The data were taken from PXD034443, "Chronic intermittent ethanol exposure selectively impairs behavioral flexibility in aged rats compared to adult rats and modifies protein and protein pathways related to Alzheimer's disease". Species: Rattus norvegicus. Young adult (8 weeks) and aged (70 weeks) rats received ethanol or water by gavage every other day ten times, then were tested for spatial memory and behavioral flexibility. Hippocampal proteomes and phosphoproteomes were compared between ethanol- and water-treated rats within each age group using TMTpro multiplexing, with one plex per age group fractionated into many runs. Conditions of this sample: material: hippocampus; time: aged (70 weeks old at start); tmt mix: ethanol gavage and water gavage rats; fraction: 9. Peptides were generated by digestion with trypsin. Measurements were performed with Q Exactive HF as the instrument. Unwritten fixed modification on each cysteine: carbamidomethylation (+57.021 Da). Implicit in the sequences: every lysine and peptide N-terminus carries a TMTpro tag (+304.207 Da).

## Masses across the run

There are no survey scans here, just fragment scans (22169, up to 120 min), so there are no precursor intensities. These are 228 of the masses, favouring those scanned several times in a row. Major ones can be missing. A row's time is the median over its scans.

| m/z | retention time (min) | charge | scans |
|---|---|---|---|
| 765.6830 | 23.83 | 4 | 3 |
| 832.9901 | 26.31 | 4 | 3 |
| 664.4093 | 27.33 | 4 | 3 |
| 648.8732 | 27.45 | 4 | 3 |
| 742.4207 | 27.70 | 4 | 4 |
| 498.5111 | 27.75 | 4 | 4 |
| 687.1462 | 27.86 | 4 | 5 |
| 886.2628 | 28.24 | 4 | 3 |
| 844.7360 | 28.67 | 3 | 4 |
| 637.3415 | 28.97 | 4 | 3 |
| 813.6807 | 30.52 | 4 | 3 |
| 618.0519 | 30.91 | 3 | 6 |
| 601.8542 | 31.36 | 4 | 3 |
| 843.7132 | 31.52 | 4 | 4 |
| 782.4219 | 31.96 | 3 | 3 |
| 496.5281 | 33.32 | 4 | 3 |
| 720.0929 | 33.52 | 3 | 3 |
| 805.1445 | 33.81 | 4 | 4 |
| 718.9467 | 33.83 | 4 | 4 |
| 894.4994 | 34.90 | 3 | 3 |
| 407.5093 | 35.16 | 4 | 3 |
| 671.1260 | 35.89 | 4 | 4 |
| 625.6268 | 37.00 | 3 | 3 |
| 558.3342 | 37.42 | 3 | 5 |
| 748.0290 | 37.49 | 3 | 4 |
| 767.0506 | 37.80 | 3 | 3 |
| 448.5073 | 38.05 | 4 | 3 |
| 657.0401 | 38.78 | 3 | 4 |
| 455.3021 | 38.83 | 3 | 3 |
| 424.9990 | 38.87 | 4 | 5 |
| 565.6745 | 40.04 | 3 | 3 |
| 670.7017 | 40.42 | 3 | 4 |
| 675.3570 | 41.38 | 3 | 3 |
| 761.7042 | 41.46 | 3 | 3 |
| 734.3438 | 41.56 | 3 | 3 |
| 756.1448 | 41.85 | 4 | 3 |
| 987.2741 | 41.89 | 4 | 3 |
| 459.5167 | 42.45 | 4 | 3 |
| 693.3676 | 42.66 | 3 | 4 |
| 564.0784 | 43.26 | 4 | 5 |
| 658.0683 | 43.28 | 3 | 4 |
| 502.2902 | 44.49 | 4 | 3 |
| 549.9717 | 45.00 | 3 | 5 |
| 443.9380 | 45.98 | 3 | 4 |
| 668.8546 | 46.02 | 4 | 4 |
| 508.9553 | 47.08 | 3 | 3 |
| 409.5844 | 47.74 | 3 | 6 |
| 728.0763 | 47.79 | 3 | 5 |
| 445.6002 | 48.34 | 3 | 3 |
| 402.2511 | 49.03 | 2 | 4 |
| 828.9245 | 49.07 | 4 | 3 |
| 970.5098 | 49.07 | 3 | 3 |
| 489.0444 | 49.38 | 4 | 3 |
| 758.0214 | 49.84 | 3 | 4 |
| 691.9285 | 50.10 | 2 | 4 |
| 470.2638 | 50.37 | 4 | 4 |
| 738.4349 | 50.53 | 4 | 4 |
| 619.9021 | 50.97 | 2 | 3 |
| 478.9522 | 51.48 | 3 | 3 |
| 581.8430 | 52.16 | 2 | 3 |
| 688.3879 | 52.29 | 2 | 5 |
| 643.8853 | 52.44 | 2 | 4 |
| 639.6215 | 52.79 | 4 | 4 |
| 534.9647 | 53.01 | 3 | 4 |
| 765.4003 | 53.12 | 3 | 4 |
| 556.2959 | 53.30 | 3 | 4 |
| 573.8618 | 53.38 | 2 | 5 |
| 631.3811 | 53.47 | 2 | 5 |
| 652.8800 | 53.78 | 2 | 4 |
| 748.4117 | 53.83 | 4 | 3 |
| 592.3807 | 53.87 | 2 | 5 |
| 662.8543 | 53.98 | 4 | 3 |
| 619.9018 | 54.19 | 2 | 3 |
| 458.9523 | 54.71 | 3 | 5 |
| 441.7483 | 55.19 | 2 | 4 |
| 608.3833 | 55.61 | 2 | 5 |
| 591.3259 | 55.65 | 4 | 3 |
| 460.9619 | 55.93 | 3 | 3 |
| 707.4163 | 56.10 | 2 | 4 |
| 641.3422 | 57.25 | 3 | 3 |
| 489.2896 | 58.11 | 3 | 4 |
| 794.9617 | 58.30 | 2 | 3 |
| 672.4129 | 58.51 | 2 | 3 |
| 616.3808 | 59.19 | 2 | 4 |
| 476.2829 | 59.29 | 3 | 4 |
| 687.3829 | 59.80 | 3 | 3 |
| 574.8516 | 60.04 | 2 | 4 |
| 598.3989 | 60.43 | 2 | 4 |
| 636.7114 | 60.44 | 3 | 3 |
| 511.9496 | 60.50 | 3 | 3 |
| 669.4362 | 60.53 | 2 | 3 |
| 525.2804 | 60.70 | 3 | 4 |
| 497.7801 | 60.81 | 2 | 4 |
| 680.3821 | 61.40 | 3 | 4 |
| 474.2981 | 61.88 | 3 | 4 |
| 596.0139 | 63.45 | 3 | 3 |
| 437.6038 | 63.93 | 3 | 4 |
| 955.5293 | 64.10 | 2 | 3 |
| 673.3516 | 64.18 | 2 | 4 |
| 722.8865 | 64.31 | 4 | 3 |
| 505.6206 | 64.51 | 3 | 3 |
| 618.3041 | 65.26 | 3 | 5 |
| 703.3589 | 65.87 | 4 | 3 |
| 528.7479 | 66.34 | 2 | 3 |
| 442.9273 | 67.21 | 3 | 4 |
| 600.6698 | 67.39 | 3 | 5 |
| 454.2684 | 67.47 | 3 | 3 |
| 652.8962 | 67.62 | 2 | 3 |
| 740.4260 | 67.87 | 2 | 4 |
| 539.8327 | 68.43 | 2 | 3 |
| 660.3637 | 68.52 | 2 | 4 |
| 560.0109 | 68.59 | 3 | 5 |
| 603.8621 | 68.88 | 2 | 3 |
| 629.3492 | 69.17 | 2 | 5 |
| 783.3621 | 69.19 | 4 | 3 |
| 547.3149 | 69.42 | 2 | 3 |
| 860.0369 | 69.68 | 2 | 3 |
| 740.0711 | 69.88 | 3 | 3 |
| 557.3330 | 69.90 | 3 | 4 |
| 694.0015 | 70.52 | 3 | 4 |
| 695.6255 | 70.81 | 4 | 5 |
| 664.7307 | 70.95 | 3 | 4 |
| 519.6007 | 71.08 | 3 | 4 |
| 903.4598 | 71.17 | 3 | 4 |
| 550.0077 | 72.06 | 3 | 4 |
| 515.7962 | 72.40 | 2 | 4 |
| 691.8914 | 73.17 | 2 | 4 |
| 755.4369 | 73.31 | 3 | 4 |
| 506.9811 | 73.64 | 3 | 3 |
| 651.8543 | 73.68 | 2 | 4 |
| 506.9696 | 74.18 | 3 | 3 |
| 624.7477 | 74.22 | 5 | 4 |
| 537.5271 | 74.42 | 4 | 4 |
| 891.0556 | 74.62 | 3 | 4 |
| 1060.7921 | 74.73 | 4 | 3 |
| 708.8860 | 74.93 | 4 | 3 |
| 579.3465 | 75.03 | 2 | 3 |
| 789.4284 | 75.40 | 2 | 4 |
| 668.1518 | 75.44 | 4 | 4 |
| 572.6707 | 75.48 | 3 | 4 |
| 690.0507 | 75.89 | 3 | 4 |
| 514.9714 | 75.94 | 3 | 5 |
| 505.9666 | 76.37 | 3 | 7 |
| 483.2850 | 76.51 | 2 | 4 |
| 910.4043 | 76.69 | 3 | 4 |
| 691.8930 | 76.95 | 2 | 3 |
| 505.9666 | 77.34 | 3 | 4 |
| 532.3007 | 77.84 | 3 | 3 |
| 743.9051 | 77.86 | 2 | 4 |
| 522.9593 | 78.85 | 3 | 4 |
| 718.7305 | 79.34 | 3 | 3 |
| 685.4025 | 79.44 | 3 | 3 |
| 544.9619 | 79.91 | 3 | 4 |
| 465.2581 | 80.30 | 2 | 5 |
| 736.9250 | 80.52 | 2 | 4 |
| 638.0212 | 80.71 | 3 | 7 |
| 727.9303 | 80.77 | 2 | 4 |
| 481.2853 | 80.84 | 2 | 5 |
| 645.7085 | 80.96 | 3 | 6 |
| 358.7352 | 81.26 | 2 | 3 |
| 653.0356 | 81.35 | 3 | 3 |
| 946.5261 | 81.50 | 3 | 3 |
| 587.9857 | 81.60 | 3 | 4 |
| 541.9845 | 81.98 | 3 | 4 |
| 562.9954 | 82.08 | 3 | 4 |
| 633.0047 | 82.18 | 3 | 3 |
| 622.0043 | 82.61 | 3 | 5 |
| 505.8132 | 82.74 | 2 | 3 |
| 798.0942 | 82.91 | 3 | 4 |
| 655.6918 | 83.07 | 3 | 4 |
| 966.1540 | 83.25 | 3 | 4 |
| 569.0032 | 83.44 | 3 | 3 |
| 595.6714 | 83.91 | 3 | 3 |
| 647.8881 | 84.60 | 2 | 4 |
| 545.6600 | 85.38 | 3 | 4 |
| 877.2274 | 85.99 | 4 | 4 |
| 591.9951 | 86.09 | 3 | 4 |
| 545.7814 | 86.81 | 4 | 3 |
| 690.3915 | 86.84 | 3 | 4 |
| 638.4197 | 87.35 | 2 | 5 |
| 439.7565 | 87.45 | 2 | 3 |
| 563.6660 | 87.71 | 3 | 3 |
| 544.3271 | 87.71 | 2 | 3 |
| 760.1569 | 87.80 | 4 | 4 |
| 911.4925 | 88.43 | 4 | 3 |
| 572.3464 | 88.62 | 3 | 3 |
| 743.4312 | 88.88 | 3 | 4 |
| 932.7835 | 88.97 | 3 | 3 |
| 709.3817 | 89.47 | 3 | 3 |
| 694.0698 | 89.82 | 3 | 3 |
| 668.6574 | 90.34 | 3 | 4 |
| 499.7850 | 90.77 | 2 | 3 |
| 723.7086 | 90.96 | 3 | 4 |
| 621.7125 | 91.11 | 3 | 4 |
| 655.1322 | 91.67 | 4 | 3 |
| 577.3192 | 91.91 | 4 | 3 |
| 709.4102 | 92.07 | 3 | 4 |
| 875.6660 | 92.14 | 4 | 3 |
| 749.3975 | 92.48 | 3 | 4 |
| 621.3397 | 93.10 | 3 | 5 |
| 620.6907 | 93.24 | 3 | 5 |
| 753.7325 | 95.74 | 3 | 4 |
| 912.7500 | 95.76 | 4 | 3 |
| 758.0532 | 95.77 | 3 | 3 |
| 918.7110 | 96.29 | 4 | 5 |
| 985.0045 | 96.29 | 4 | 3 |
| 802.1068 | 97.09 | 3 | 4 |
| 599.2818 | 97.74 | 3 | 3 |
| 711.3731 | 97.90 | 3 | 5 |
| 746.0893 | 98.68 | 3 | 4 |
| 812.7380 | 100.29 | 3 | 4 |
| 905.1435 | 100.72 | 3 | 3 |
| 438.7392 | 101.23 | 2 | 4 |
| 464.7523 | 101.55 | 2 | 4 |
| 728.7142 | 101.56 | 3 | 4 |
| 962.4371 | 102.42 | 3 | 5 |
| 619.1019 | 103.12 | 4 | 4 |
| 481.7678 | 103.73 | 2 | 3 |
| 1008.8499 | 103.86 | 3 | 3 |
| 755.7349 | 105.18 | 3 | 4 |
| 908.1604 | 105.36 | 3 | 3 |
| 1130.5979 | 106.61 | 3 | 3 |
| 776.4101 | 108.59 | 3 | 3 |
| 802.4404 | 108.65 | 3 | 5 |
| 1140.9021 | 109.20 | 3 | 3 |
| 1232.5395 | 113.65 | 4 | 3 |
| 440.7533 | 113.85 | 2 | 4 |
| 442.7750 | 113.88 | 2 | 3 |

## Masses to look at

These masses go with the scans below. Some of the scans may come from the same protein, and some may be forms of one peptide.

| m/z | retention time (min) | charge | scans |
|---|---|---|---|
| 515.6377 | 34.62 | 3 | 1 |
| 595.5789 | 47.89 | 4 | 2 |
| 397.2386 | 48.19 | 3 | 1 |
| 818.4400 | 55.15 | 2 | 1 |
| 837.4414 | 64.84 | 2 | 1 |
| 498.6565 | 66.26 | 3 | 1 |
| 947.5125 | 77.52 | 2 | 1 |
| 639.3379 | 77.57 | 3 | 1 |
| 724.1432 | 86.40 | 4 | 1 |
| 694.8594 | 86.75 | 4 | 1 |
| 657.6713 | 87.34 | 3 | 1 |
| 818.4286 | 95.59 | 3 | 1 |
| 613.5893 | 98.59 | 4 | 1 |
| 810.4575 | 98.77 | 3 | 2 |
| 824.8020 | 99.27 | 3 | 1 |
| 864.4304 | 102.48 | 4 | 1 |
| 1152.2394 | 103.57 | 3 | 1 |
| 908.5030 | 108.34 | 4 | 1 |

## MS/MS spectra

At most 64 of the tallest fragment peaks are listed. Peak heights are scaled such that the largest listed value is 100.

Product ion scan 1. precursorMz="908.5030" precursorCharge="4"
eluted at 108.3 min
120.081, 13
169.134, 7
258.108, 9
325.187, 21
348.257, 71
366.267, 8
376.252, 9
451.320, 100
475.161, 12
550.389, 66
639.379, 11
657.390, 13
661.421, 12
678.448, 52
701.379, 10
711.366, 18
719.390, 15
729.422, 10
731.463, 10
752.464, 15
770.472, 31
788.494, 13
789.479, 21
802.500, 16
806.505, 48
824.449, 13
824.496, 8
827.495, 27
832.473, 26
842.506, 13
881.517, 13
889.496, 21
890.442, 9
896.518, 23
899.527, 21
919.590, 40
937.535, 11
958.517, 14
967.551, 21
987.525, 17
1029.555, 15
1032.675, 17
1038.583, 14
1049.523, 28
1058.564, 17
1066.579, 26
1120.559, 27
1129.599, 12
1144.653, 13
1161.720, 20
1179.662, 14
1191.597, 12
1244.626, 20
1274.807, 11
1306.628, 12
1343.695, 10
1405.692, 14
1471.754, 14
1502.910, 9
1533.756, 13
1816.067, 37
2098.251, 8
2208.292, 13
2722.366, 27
Identified fragments: nothing assigned
First choice: unidentified

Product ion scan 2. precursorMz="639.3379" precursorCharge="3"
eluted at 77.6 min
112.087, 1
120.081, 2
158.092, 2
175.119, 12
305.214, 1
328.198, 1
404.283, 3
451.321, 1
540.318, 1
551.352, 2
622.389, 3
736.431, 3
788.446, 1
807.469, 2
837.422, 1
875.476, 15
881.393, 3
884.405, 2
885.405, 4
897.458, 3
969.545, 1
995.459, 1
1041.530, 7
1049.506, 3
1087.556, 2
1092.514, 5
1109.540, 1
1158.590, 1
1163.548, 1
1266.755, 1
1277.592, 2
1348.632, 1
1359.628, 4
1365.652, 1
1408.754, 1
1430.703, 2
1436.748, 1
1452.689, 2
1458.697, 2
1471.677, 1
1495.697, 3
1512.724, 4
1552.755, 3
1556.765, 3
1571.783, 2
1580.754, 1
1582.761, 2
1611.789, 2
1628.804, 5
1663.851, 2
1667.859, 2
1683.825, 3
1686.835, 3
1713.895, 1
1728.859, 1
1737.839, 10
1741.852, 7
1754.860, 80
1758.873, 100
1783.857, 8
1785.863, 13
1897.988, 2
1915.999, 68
Identified fragments: 175.12 -> y1 +R, 788.45 -> y7, 875.48 -> y8 +S, 1109.54 -> y10 +PD(na), 1365.65 -> y13 +ANA, 1512.72 -> y14 +F, 404.28 -> b1 +V, 551.35 -> b2 +F, 622.39 -> b3 +A, 736.43 -> b4 +N, 807.47 -> b5 +A, 1041.53 -> b7 +PD(na), 1359.63 -> b10 +SAC, 1458.70 -> b11 +V, 1571.78 -> b12 +I, 1628.80 -> b13 +G, 158.09 -> y1-NH3, 328.20 -> y3-NH3, 995.46 -> y9-NH3, 1092.51 -> y10-NH3, 1163.55 -> y11-NH3, 1277.59 -> y12-NH3, 1348.63 -> y13-NH3, 1495.70 -> y14-NH3, 1611.79 -> b13-NH3, 1430.70 -> a11, 1916.00 -> precursor, 112.09 -> imm(R-NH3), 120.08 -> imm(F), 305.21 -> intact tag
First choice: VFANAPDSACVIGLR + a sodium ion in place of a proton (+21.982 Da) (site open) 90%

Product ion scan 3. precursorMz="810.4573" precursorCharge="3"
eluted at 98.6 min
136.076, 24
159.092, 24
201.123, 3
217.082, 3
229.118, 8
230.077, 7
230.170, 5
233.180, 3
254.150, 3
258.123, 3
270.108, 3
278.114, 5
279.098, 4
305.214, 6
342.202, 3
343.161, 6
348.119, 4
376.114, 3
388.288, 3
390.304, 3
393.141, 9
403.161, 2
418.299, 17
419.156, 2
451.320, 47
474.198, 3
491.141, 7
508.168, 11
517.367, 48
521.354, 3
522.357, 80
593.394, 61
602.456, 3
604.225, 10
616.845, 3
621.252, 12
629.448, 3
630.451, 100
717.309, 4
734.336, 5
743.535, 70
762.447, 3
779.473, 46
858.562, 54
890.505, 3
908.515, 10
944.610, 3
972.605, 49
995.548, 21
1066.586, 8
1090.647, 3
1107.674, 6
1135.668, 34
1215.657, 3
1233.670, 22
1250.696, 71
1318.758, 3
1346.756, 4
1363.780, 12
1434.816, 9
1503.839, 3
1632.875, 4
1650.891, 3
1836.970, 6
Identified fragments: 451.32 -> y1 +K, 522.36 -> y2 +A, 593.39 -> y3 +A, 779.47 -> y4 +W, 908.52 -> y5 +E, 995.55 -> y6 +S, 1066.59 -> y7 +A, 418.30 -> b1 +L, 517.37 -> b2 +V, 630.45 -> b3 +I, 743.54 -> b4 +L, 858.56 -> b5 +D, 972.61 -> b6 +N, 1135.67 -> b7 +Y, 1250.70 -> b8 +D, 1363.78 -> b9 +L, 1434.82 -> b10 +A, 1650.89 -> b12 +SE, 1836.97 -> b13 +W, 762.45 -> y4-NH3, 890.51 -> y5-H2O, 1233.67 -> b8-NH3, 1346.76 -> b9-NH3, 1503.84 -> b11-H2O, 1632.88 -> b12-H2O, 390.30 -> a1, 602.46 -> a3, 944.61 -> a6, 1107.67 -> a7, 201.12 -> internal LD-CO, 217.08 -> internal SE, 229.12 -> internal LD, 230.08 -> internal DN, 258.12 -> internal WA, 278.11 -> internal NY, 279.10 -> internal YD, 342.20 -> internal ILD, 343.16 -> internal LDN, 393.14 -> internal DNY, 403.16 -> internal SEW, 474.20 -> internal ASEW, 508.17 -> internal DNYD, 136.08 -> imm(Y), 159.09 -> imm(W), 305.21 -> intact tag
First choice: LVILDNYDLASEWAAK 99%

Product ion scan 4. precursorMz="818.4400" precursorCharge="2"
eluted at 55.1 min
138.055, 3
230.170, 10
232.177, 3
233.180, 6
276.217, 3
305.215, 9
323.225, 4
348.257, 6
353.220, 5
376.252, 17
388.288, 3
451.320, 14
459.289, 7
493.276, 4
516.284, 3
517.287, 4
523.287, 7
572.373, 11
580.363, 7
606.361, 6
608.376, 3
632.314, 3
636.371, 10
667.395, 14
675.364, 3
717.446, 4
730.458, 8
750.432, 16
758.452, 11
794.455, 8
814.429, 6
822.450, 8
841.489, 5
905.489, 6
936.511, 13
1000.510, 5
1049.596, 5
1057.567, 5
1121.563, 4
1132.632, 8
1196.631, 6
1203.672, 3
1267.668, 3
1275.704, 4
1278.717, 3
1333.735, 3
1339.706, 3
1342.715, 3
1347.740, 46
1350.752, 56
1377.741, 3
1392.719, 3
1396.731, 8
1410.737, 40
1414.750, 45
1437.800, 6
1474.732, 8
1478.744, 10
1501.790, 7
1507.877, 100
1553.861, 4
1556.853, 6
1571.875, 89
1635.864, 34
Identified fragments: 451.32 -> y1 +K, 580.36 -> y2 +E, 667.40 -> y3 +S, 814.43 -> y4 +M(ox), 1000.51 -> y5 +W, 376.25 -> b1 +A, 523.29 -> b2 +M(ox), 636.37 -> b3 +L, 822.45 -> b4 +W, 750.43 -> y4-CH4SO, 936.51 -> y5-CH4SO, 1049.60 -> y6-CH4SO, 1196.63 -> y7-CH4SO, 459.29 -> b2-CH4SO, 572.37 -> b3-CH4SO, 758.45 -> b4-CH4SO, 905.49 -> b5-CH4SO, 1121.56 -> b7-CH4SO, 348.26 -> a1, 608.38 -> a3, 794.46 -> a4, 1635.86 -> precursor, 305.22 -> intact tag
First choice: AM(ox)LWM(ox)SEK 90%

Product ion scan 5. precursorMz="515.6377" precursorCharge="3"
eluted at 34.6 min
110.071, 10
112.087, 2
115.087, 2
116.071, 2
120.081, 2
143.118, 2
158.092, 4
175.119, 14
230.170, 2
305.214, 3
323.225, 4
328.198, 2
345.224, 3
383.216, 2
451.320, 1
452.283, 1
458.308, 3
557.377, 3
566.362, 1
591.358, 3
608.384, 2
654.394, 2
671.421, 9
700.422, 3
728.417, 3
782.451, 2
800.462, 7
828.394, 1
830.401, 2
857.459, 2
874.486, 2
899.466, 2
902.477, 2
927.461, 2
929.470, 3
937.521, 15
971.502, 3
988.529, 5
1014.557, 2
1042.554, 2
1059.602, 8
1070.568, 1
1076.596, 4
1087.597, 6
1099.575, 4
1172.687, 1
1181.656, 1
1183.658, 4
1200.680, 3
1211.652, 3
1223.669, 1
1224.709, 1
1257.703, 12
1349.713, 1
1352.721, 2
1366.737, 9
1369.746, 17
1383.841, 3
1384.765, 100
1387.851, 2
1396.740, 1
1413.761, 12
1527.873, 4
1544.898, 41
Identified fragments: 175.12 -> y1 +R, 345.22 -> y3 +GI, 458.31 -> y4 +I, 557.38 -> y5 +V, 671.42 -> y6 +N, 800.46 -> y7 +E, 937.52 -> y8 +H, 452.28 -> b1 +F, 608.38 -> b2 +R, 874.49 -> b4 +HE, 988.53 -> b5 +N, 1087.60 -> b6 +V, 1200.68 -> b7 +I, 1257.70 -> b8 +G, 158.09 -> y1-NH3, 328.20 -> y3-NH3, 654.39 -> y6-NH3, 782.45 -> y7-H2O, 1076.60 -> y9-NH3, 591.36 -> b2-NH3, 728.42 -> b3-NH3, 857.46 -> b4-NH3, 971.50 -> b5-NH3, 1070.57 -> b6-NH3, 1183.66 -> b7-NH3, 1059.60 -> a6, 1172.69 -> a7, 1544.90 -> precursor, 110.07 -> imm(H), 112.09 -> imm(R-NH3), 120.08 -> imm(F), 305.21 -> intact tag
First choice: FRHENVIGIR 99%

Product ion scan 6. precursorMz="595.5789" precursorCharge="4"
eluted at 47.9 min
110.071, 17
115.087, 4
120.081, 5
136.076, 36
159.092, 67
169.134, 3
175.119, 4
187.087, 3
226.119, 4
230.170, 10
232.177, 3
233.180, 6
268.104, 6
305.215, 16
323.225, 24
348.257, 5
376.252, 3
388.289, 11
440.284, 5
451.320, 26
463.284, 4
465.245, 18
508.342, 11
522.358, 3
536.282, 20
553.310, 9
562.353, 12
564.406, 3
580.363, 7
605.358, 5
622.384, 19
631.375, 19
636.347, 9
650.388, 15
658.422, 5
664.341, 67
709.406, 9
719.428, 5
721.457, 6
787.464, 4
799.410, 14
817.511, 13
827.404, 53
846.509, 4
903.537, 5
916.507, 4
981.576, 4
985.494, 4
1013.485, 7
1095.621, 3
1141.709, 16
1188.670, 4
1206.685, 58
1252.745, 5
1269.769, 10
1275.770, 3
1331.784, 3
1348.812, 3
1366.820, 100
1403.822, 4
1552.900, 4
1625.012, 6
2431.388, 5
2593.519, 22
Identified fragments: 451.32 -> y1 +K, 580.36 -> y2 +E, 709.41 -> y3 +E, 1141.71 -> y4 +K, 1269.77 -> y5 +Q, 1366.82 -> y6 +P, 1552.90 -> y7 +W, 465.25 -> b1 +C, 536.28 -> b2 +A, 664.34 -> b3 +Q, 827.40 -> b4 +Y, 1013.49 -> b5 +W, 562.35 -> y2-H2O, 1252.75 -> y5-NH3, 1348.81 -> y6-H2O, 636.35 -> a3, 799.41 -> a4, 985.49 -> a5, 226.12 -> internal PQ, 658.42 -> internal PQK, 787.46 -> internal PQKE, 916.51 -> internal PQKEE, 136.08 -> imm(Y), 159.09 -> imm(W), 305.22 -> intact tag
First choice: CAQYWPQKEEK 99%

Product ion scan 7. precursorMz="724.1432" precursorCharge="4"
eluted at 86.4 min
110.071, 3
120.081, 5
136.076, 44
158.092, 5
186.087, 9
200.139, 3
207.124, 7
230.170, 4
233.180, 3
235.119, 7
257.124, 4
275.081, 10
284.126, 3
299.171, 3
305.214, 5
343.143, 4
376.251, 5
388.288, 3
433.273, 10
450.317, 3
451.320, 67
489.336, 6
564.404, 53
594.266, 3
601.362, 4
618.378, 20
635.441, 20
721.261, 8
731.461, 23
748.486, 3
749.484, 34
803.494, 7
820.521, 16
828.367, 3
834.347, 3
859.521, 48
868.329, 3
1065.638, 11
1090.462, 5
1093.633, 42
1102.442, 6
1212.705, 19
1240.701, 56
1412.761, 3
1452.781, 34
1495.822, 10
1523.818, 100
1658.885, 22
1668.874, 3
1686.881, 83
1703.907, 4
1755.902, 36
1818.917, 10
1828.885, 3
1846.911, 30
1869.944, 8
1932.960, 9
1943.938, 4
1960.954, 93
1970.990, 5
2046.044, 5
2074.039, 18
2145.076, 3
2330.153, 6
Identified fragments: 451.32 -> y1 +K, 564.40 -> y2 +L, 635.44 -> y3 +A, 749.48 -> y4 +N, 820.52 -> y5 +A, 376.25 -> b1 +A, 489.34 -> b2 +I, 618.38 -> b3 +E, 731.46 -> b4 +L, 859.52 -> b5 +Q, 1093.63 -> b7 +PH, 1240.70 -> b8 +F, 1452.78 -> b10 +PD, 1523.82 -> b11 +A, 1686.88 -> b12 +Y, 1846.91 -> b13 +C, 1960.95 -> b14 +N, 2074.04 -> b15 +L, 2145.08 -> b16 +A, 2330.15 -> b18 +NA, 803.49 -> y5-NH3, 1668.87 -> b12-H2O, 1828.89 -> b13-H2O, 1943.94 -> b14-NH3, 1065.64 -> a7, 1212.71 -> a8, 1495.82 -> a11, 1658.89 -> a12, 1818.92 -> a13, 1932.96 -> a14, 2046.04 -> a15, 158.09 -> internal AN-CO, 186.09 -> internal AN, 207.12 -> internal PH-CO, 235.12 -> internal PH, 257.12 -> internal ANA, 275.08 -> internal CN, 284.13 -> internal PDA, 299.17 -> internal NLA, 594.27 -> internal PHFPD, 721.26 -> internal PDAYCN, 110.07 -> imm(H), 120.08 -> imm(F), 136.08 -> imm(Y), 305.21 -> intact tag
First choice: AIELQPHFPDAYCNLANALK 99%

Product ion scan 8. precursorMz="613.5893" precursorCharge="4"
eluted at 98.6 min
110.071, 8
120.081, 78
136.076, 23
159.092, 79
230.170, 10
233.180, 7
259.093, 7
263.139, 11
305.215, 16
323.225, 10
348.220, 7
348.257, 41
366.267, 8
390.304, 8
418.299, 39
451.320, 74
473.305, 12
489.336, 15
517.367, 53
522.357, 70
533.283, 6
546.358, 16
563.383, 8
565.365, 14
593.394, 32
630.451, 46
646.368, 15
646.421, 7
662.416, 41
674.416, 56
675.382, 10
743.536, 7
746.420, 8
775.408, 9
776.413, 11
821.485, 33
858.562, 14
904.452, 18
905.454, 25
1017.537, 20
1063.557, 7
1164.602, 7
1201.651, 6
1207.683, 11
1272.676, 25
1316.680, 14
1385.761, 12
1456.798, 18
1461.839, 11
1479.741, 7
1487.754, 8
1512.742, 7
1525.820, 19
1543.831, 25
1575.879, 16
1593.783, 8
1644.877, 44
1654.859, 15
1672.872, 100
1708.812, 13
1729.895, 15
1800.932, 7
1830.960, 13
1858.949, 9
Identified fragments: nothing assigned
First choice: no peptide assigned

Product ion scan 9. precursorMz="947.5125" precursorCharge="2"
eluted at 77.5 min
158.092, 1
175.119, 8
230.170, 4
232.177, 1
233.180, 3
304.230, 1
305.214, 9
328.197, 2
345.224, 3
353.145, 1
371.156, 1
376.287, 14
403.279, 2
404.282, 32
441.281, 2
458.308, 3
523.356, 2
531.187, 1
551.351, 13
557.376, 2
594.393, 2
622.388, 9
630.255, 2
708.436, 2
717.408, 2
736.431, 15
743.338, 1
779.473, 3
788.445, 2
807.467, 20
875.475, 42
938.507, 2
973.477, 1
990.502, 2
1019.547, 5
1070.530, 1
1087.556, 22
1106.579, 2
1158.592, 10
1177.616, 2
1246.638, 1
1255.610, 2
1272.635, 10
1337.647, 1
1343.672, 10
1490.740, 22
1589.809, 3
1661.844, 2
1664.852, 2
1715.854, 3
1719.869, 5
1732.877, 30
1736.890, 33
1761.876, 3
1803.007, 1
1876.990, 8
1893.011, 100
Relative to scan 2, this peptide measures about 21.98 Da lighter. Recurring here: that scan's b1, b2, b3, b4, b5, y1, y7 and y8. Moved by the same mass: that scan's b7 to 1019.55, b10 to 1337.65, y10 to 1087.56, y13 to 1343.67, y14 to 1490.74.
Identified fragments: 175.12 -> y1 +R, 345.22 -> y3 +GL, 458.31 -> y4 +I, 557.38 -> y5 +V, 717.41 -> y6 +C, 788.45 -> y7 +A, 875.48 -> y8 +S, 990.50 -> y9 +D, 1087.56 -> y10 +P, 1158.59 -> y11 +A, 1272.64 -> y12 +N, 1343.67 -> y13 +A, 1490.74 -> y14 +F, 404.28 -> b1 +V, 551.35 -> b2 +F, 622.39 -> b3 +A, 736.43 -> b4 +N, 807.47 -> b5 +A, 1019.55 -> b7 +PD, 1106.58 -> b8 +S, 1177.62 -> b9 +A, 1337.65 -> b10 +C, 158.09 -> y1-NH3, 328.20 -> y3-NH3, 441.28 -> y4-NH3, 973.48 -> y9-NH3, 1070.53 -> y10-NH3, 1255.61 -> y12-NH3, 376.29 -> a1, 523.36 -> a2, 594.39 -> a3, 708.44 -> a4, 779.47 -> a5, 938.51 -> precursor-H2O++, 371.16 -> internal APDS, 531.19 -> internal PDSAC, 630.26 -> internal PDSACV, 305.21 -> intact tag
First choice: VFANAPDSACVIGLR 99%

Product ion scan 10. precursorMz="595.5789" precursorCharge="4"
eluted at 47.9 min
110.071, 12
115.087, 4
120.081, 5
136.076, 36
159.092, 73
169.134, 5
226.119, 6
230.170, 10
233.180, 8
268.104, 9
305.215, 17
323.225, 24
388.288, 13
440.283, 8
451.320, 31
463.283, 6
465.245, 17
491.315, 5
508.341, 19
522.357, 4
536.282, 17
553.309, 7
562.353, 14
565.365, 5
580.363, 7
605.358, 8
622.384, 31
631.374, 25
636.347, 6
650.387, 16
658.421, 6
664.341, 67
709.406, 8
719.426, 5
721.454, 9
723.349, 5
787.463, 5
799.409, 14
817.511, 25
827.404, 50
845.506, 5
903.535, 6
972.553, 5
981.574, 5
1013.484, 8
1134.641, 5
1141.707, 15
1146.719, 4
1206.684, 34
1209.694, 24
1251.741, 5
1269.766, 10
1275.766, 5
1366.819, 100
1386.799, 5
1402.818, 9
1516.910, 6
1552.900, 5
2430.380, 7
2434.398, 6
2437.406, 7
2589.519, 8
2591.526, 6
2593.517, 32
Same precursor as scan 6 and at about the same time. Shared peaks include scan 6's b5, y1, y2, y3, y4, y5, y6 and y7.
Identified fragments: 451.32 -> y1 +K, 580.36 -> y2 +E, 709.41 -> y3 +E, 1141.71 -> y4 +K, 1269.77 -> y5 +Q, 1366.82 -> y6 +P, 1552.90 -> y7 +W, 465.25 -> b1 +C, 536.28 -> b2 +A, 664.34 -> b3 +Q, 827.40 -> b4 +Y, 1013.48 -> b5 +W, 562.35 -> y2-H2O, 636.35 -> a3, 799.41 -> a4, 226.12 -> internal PQ, 658.42 -> internal PQK, 787.46 -> internal PQKE, 136.08 -> imm(Y), 159.09 -> imm(W), 305.22 -> intact tag
First choice: CAQYWPQKEEK 99%

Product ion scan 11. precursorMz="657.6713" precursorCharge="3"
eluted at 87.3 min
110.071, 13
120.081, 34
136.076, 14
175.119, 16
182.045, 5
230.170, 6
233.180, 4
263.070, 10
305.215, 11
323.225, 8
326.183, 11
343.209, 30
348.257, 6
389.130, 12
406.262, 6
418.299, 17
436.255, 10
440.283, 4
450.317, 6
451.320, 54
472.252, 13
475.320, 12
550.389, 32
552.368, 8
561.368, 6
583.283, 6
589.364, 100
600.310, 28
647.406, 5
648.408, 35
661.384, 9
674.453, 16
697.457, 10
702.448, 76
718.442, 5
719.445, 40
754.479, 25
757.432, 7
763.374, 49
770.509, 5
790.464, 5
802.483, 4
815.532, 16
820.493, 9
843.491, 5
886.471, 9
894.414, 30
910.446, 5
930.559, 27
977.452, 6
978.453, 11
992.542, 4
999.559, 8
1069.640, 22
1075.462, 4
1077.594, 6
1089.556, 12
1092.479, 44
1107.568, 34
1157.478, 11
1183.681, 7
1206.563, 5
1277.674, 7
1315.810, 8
Identified fragments: 175.12 -> y1 +R, 343.21 -> y3 +PA, 472.25 -> y4 +E, 600.31 -> y5 +Q, 763.37 -> y6 +Y, 894.41 -> y7 +M, 418.30 -> b1 +L, 475.32 -> b2 +G, 589.36 -> b3 +N, 702.45 -> b4 +L, 815.53 -> b5 +L, 930.56 -> b6 +D, 1077.59 -> b7 +M(ox), 326.18 -> y3-NH3, 583.28 -> y5-NH3, 977.45 -> y8-CH4SO, 1092.48 -> y9-CH4SO, 561.37 -> a3, 674.45 -> a4, 263.07 -> internal DM(ox), 136.08 -> imm(Y), 305.22 -> intact tag
First choice: LGNLLDM(ox)MYQEPAR 99%

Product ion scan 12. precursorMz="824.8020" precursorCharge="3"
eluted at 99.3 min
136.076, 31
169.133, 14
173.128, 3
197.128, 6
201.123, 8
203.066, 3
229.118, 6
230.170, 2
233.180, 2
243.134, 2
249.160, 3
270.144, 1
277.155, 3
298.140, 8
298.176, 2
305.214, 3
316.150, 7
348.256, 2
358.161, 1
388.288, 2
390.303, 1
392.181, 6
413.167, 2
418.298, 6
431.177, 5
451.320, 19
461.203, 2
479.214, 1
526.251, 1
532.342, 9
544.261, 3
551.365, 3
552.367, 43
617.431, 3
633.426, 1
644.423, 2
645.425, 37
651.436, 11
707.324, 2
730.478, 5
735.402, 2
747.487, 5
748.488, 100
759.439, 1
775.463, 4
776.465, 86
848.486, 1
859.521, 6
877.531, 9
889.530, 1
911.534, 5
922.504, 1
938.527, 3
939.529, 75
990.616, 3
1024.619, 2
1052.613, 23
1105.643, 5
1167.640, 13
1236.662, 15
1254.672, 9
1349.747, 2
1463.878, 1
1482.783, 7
Identified fragments: 451.32 -> y1 +K, 552.37 -> y2 +T, 651.44 -> y3 +V, 748.49 -> y4 +P, 877.53 -> y5 +E, 990.62 -> y6 +L, 1105.64 -> y7 +D, 418.30 -> b1 +L, 532.34 -> b2 +N, 645.43 -> b3 +L, 776.47 -> b4 +M, 939.53 -> b5 +Y, 1052.61 -> b6 +I, 1167.64 -> b7 +D, 1254.67 -> b8 +S, 1482.78 -> b10 +ID, 633.43 -> y3-H2O, 730.48 -> y4-H2O, 859.52 -> y5-H2O, 759.44 -> b4-NH3, 922.50 -> b5-NH3, 1236.66 -> b8-H2O, 1349.75 -> b9-H2O, 390.30 -> a1, 617.43 -> a3, 911.53 -> a5, 1024.62 -> a6, 169.13 -> internal PV-CO, 173.13 -> internal SI-CO, 197.13 -> internal PV, 201.12 -> internal SI, 203.07 -> internal DS, 229.12 -> internal ID, 243.13 -> internal LE, 249.16 -> internal YI-CO, 277.16 -> internal YI, 298.14 -> internal IDS-H2O, 298.18 -> internal PVT, 316.15 -> internal IDS, 358.16 -> internal DLE, 392.18 -> internal YID, 431.18 -> internal DSID, 479.21 -> internal YIDS, 136.08 -> imm(Y), 305.21 -> intact tag
First choice: LNLMYIDSIDLEPVTK 99%

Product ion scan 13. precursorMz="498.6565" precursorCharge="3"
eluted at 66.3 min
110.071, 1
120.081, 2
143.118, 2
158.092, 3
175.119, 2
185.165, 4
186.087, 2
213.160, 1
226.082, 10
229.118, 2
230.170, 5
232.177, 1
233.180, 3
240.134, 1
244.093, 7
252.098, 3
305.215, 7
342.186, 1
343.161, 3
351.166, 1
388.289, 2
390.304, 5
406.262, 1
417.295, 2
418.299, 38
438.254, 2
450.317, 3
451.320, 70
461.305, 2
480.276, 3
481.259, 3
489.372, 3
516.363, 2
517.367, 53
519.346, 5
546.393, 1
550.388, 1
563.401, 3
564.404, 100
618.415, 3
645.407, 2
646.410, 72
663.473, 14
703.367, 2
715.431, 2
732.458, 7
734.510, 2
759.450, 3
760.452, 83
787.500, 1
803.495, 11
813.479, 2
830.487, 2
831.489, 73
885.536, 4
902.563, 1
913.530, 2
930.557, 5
Identified fragments: 451.32 -> y1 +K, 564.40 -> y2 +L, 663.47 -> y3 +V, 734.51 -> y4 +A, 418.30 -> b1 +L, 517.37 -> b2 +V, 646.41 -> b3 +E, 760.45 -> b4 +N, 831.49 -> b5 +A, 930.56 -> b6 +V, 546.39 -> y2-H2O, 813.48 -> b5-H2O, 913.53 -> b6-NH3, 390.30 -> a1, 489.37 -> a2, 618.42 -> a3, 732.46 -> a4, 803.50 -> a5, 902.56 -> a6, 158.09 -> internal NA-CO, 185.17 -> internal VL-CO, 186.09 -> internal NA, 213.16 -> internal VL, 226.08 -> internal EN-H2O, 229.12 -> internal VE, 244.09 -> internal EN, 343.16 -> internal VEN, 305.22 -> intact tag
First choice: LVENAVLK 99%

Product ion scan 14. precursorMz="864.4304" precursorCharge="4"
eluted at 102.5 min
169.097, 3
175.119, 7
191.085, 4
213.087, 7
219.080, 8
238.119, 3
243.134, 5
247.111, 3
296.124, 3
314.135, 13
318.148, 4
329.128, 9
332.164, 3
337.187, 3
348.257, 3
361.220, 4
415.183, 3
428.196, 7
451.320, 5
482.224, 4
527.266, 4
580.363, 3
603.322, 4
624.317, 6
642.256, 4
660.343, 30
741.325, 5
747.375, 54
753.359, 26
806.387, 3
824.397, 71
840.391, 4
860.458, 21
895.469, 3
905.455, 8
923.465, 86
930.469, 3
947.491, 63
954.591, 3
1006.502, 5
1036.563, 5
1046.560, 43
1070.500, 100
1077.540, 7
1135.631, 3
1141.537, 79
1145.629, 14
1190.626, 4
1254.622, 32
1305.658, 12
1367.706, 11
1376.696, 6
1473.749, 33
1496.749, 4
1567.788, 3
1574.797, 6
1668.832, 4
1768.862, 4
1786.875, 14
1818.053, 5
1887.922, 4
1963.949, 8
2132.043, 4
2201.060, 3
Identified fragments: 175.12 -> y1 +R, 361.22 -> y3 +SV, 603.32 -> y5 +NQ, 660.34 -> y6 +G, 747.38 -> y7 +S, 860.46 -> y8 +L, 947.49 -> y9 +S, 1046.56 -> y10 +V, 1145.63 -> y11 +V, 1305.66 -> y12 +C, 1376.70 -> y13 +A, 1473.75 -> y14 +P, 1574.80 -> y15 +T, 1786.88 -> y17 +PD, 1887.92 -> y18 +T, 624.32 -> b3 +MGM, 753.36 -> b4 +E, 824.40 -> b5 +A, 923.47 -> b6 +V, 1070.50 -> b7 +M(ox), 1141.54 -> b8 +A, 1254.62 -> b9 +L, 1367.71 -> b10 +L, 1496.75 -> b11 +E, 1567.79 -> b12 +A, 1668.83 -> b13 +T, 930.47 -> y9-NH3, 1768.86 -> y17-H2O, 806.39 -> b5-H2O, 905.46 -> b6-H2O, 1006.50 -> b7-CH4SO, 1077.54 -> b8-CH4SO, 1190.63 -> b9-CH4SO, 1963.95 -> b16-H2O, 2132.04 -> b18-H2O, 895.47 -> a6, 169.10 -> internal PA, 191.09 -> internal M(ox)A-CO, 213.09 -> internal PD, 219.08 -> internal M(ox)A, 243.13 -> internal LE, 247.11 -> internal VM(ox), 296.12 -> internal TPD-H2O, 314.14 -> internal TPD, 318.15 -> internal AVM(ox), 329.13 -> internal PAC, 332.16 -> internal M(ox)AL, 415.18 -> internal TPDT, 428.20 -> internal PACV, 482.22 -> internal PDTPA, 527.27 -> internal PACVV, 642.26 -> internal PDTPAC
First choice: MGMEAVM(ox)ALLEATPDTPACVVSLSGNQSVR 99%

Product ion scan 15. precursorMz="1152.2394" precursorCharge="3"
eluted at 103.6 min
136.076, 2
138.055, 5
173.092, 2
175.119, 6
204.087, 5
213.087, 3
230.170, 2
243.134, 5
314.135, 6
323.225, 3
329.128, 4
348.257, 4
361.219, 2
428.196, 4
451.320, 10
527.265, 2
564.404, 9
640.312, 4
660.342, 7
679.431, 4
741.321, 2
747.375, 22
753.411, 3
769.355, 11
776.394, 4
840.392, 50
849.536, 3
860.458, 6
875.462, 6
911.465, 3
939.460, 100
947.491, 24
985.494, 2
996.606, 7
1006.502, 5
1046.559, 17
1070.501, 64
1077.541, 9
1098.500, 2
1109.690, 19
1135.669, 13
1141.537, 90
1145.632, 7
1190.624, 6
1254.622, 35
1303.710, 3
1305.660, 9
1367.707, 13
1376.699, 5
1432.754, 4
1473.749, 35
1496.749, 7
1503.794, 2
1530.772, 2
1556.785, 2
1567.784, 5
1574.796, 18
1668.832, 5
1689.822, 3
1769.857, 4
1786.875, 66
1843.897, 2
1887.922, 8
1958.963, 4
The same neutral mass as scan 14, at another charge. A modification may sit on another residue here, which would move the fragments between the two sites. Recurring here: that scan's y10, y11, y12, y13, y14, y15, y17 and y18.
Identified fragments: 175.12 -> y1 +R, 361.22 -> y3 +SV, 660.34 -> y6 +GNQ, 747.38 -> y7 +S, 860.46 -> y8 +L, 947.49 -> y9 +S, 1046.56 -> y10 +V, 1145.63 -> y11 +V, 1305.66 -> y12 +C, 1376.70 -> y13 +A, 1473.75 -> y14 +P, 1574.80 -> y15 +T, 1689.82 -> y16 +D, 1786.88 -> y17 +P, 1887.92 -> y18 +T, 1958.96 -> y19 +A, 640.31 -> b3 +MGM(ox), 769.36 -> b4 +E, 840.39 -> b5 +A, 939.46 -> b6 +V, 1070.50 -> b7 +M, 1141.54 -> b8 +A, 1254.62 -> b9 +L, 1367.71 -> b10 +L, 1496.75 -> b11 +E, 1567.78 -> b12 +A, 1668.83 -> b13 +T, 1556.79 -> y15-H2O, 1769.86 -> y17-NH3, 776.39 -> b5-CH4SO, 875.46 -> b6-CH4SO, 1006.50 -> b7-CH4SO, 1077.54 -> b8-CH4SO, 1190.62 -> b9-CH4SO, 1303.71 -> b10-CH4SO, 1432.75 -> b11-CH4SO, 1503.79 -> b12-CH4SO, 911.47 -> a6, 173.09 -> internal AT, 213.09 -> internal PD, 243.13 -> internal LE, 314.14 -> internal TPD, 329.13 -> internal PAC, 428.20 -> internal PACV, 527.27 -> internal PACVV
First choice: MGM(ox)EAVMALLEATPDTPACVVSLSGNQSVR 70%; or M(ox)GMEAVMALLEATPDTPACVVSLSGNQSVR 30%
Too few site-determining ions to place the modification firmly.

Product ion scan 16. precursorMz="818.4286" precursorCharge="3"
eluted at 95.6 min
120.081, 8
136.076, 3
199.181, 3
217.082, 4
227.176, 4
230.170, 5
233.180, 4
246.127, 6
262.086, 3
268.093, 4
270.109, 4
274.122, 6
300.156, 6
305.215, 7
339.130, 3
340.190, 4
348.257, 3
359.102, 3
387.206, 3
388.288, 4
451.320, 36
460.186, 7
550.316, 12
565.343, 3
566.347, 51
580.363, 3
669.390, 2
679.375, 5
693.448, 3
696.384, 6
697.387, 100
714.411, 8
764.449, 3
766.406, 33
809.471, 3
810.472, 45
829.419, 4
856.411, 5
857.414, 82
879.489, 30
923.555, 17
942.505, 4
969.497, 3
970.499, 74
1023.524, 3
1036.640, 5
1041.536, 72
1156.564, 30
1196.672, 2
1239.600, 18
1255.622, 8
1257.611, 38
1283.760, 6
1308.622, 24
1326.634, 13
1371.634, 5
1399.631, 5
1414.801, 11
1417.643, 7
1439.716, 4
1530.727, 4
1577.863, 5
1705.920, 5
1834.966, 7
Identified fragments: 451.32 -> y1 +K, 566.35 -> y2 +D, 810.47 -> y4 +LM, 923.56 -> y5 +L, 1036.64 -> y6 +L, 1196.67 -> y7 +C, 550.32 -> b3 +SGT, 697.39 -> b4 +F, 857.41 -> b5 +C, 970.50 -> b6 +L, 1041.54 -> b7 +A, 1156.56 -> b8 +D, 1257.61 -> b9 +T, 1417.64 -> b10 +C, 1530.73 -> b11 +L, 340.19 -> y3-H2O++, 679.38 -> b4-H2O, 1023.52 -> b7-H2O, 1239.60 -> b9-H2O, 1399.63 -> b10-H2O, 669.39 -> a4, 829.42 -> a5, 942.51 -> a6, 199.18 -> internal LL-CO, 217.08 -> internal DT, 227.18 -> internal LL, 246.13 -> internal CL-CO, 262.09 -> internal TC, 274.12 -> internal CL, 300.16 -> internal LAD, 387.21 -> internal CLL, 460.19 -> internal CLAD, 120.08 -> imm(F), 305.22 -> intact tag
First choice: SGTFCLADTCLLLMDK 99%

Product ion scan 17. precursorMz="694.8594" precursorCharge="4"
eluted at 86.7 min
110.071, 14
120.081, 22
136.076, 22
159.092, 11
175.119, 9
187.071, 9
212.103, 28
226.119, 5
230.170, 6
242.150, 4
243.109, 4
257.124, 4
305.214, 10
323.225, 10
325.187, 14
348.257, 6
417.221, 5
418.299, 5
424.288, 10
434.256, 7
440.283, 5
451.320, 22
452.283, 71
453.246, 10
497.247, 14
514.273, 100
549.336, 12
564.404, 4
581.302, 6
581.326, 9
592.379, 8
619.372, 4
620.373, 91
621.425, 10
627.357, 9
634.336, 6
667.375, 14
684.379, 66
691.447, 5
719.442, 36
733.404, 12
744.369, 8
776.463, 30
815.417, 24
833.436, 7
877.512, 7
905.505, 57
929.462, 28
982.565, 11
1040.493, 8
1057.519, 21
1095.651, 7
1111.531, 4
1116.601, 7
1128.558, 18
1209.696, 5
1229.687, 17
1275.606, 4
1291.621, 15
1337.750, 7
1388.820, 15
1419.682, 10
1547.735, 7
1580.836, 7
Identified fragments: 175.12 -> y1 +R, 417.22 -> y3 +QN, 514.27 -> y4 +P, 627.36 -> y5 +L, 684.38 -> y6 +G, 815.42 -> y7 +M, 929.46 -> y8 +N, 1057.52 -> y9 +Q, 1128.56 -> y10 +A, 1291.62 -> y11 +Y, 1419.68 -> y12 +Q, 1547.74 -> y13 +Q, 452.28 -> b1 +F, 549.34 -> b2 +P, 620.37 -> b3 +A, 719.44 -> b4 +V, 776.46 -> b5 +G, 905.51 -> b6 +E, 1116.60 -> b8 +PN, 1229.69 -> b9 +I, 497.25 -> y4-NH3, 1040.49 -> y9-NH3, 1111.53 -> y10-NH3, 424.29 -> a1, 592.38 -> a3, 691.45 -> a4, 877.51 -> a6, 187.07 -> internal GE, 212.10 -> internal PN, 226.12 -> internal PQ, 242.15 -> internal IQ, 243.11 -> internal QN, 257.12 -> internal QQ, 325.19 -> internal PNI, 453.25 -> internal PNIQ, 581.30 -> internal PNIQQ, 744.37 -> internal PNIQQY, 120.08 -> imm(F), 136.08 -> imm(Y), 305.21 -> intact tag
First choice: FPAVGEPNIQQYAQNMGLPQNR 99%

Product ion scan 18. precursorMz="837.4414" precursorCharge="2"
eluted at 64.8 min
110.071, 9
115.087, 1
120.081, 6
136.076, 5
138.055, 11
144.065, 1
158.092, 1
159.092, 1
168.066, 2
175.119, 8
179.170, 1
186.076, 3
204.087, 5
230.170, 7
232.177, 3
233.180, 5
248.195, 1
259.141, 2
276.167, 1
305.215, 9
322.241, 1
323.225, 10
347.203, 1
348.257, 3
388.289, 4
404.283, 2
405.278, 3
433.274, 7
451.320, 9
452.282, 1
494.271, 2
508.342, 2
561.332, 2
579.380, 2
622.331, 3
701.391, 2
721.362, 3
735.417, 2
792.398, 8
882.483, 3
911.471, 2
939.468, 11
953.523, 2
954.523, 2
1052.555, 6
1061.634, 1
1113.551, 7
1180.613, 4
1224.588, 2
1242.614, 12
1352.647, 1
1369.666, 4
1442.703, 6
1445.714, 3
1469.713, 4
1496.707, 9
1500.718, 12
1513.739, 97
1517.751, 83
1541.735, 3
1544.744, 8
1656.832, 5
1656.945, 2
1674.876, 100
Identified fragments: 175.12 -> y1 +R, 276.17 -> y2 +T, 347.20 -> y3 +A, 494.27 -> y4 +F, 622.33 -> y5 +Q, 735.42 -> y6 +I, 882.48 -> y7 +F, 953.52 -> y8 +A, 1113.55 -> y9 +C, 433.27 -> b1 +Q, 561.33 -> b2 +Q, 721.36 -> b3 +C, 792.40 -> b4 +A, 939.47 -> b5 +F, 1052.56 -> b6 +I, 1180.61 -> b7 +Q, 158.09 -> y1-NH3, 259.14 -> y2-NH3, 1224.59 -> y10-NH3, 405.28 -> a1, 911.47 -> a5, 120.08 -> imm(F), 305.22 -> intact tag, 954.52 -> y8 isotope
First choice: QQCAFIQFATR 99%

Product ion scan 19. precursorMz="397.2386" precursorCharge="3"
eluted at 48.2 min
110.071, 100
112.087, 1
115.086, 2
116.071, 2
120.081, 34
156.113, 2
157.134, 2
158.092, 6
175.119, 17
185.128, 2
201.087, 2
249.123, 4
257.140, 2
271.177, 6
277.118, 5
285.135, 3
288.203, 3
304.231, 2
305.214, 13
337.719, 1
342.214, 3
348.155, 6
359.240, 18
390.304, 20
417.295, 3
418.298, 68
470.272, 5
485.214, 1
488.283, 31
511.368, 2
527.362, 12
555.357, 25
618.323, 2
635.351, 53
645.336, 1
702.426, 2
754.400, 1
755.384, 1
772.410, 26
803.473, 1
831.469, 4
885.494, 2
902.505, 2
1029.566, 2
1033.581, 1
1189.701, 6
Identified fragments: 175.12 -> y1 +R, 288.20 -> y2 +L, 359.24 -> y3 +A, 488.28 -> y4 +E, 635.35 -> y5 +F, 772.41 -> y6 +H, 418.30 -> b1 +L, 555.36 -> b2 +H, 702.43 -> b3 +F, 831.47 -> b4 +E, 902.51 -> b5 +A, 158.09 -> y1-NH3, 271.18 -> y2-NH3, 342.21 -> y3-NH3, 470.27 -> y4-H2O, 618.32 -> y5-NH3, 754.40 -> y6-H2O, 755.38 -> y6-NH3, 390.30 -> a1, 527.36 -> a2, 803.47 -> a4, 1189.70 -> precursor, 157.13 -> internal AL-CO, 185.13 -> internal AL, 201.09 -> internal EA, 249.12 -> internal FE-CO, 257.14 -> internal HF-CO, 277.12 -> internal FE, 285.14 -> internal HF, 348.16 -> internal FEA, 485.21 -> internal HFEA, 110.07 -> imm(H), 112.09 -> imm(R-NH3), 120.08 -> imm(F), 305.21 -> intact tag
First choice: LHFEALR 99%

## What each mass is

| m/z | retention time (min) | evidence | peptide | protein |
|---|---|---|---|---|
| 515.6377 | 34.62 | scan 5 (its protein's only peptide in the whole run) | FRHENVIGIR | Mapk3 (rests on one peptide) |
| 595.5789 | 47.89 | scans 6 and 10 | CAQYWPQKEEK | Ptpn1 |
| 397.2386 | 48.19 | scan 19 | LHFEALR | Dguok |
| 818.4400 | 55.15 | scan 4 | AM(ox)LWM(ox)SEK | Pfkl |
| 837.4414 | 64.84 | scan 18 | QQCAFIQFATR | Rbm22 |
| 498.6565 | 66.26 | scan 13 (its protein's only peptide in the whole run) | LVENAVLK | Akap7 (rests on one peptide) |
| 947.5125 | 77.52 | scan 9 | VFANAPDSACVIGLR | Pfkl |
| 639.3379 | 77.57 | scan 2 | VFANAPDSACVIGLR plus a sodium ion in place of a proton (+21.982 Da), site not determined | Pfkl |
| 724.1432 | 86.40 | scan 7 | AIELQPHFPDAYCNLANALK | Ogt |
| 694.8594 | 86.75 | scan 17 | FPAVGEPNIQQYAQNMGLPQNR | Ogt |
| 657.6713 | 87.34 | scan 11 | LGNLLDM(ox)MYQEPAR | Dguok |
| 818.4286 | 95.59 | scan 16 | SGTFCLADTCLLLMDK | Ptpn1 |
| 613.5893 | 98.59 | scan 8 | unknown | - |
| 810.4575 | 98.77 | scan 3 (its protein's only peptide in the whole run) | LVILDNYDLASEWAAK | Gnpda2 (rests on one peptide) |
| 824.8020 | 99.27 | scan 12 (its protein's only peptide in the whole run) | LNLMYIDSIDLEPVTK | Ctps2 (rests on one peptide) |
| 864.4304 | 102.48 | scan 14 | MGMEAVM(ox)ALLEATPDTPACVVSLSGNQSVR | Pfkl |
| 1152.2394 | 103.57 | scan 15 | MGM(ox)EAVMALLEATPDTPACVVSLSGNQSVR (site uncertain) | Pfkl |
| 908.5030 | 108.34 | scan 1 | unknown | - |

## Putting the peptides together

- Scans 2, 4, 9, 14 and 15: 3 peptides of ATP-dependent 6-phosphofructokinase, liver type (Pfkl, P30835). These scans cover residues 316-345, 682-689 and 699-713 of its 780 residues.
- Scans 6, 10 and 16: 2 peptides of Tyrosine-protein phosphatase non-receptor type 1 (Ptpn1, P20417). These scans cover residues 121-131 and 222-237 of its 432 residues.
- Scans 7 and 17: 2 peptides of UDP-N-acetylglucosamine--peptide N-acetylglucosaminyltransferase 110 kDa subunit (Ogt, P56558). These scans cover residues 275-294 and 868-889 of its 1036 residues.
- Scans 11 and 19: 2 peptides of Deoxyguanosine kinase (Dguok, D3ZDE4). These scans cover residues 92-105 and 293-299 of its 334 residues.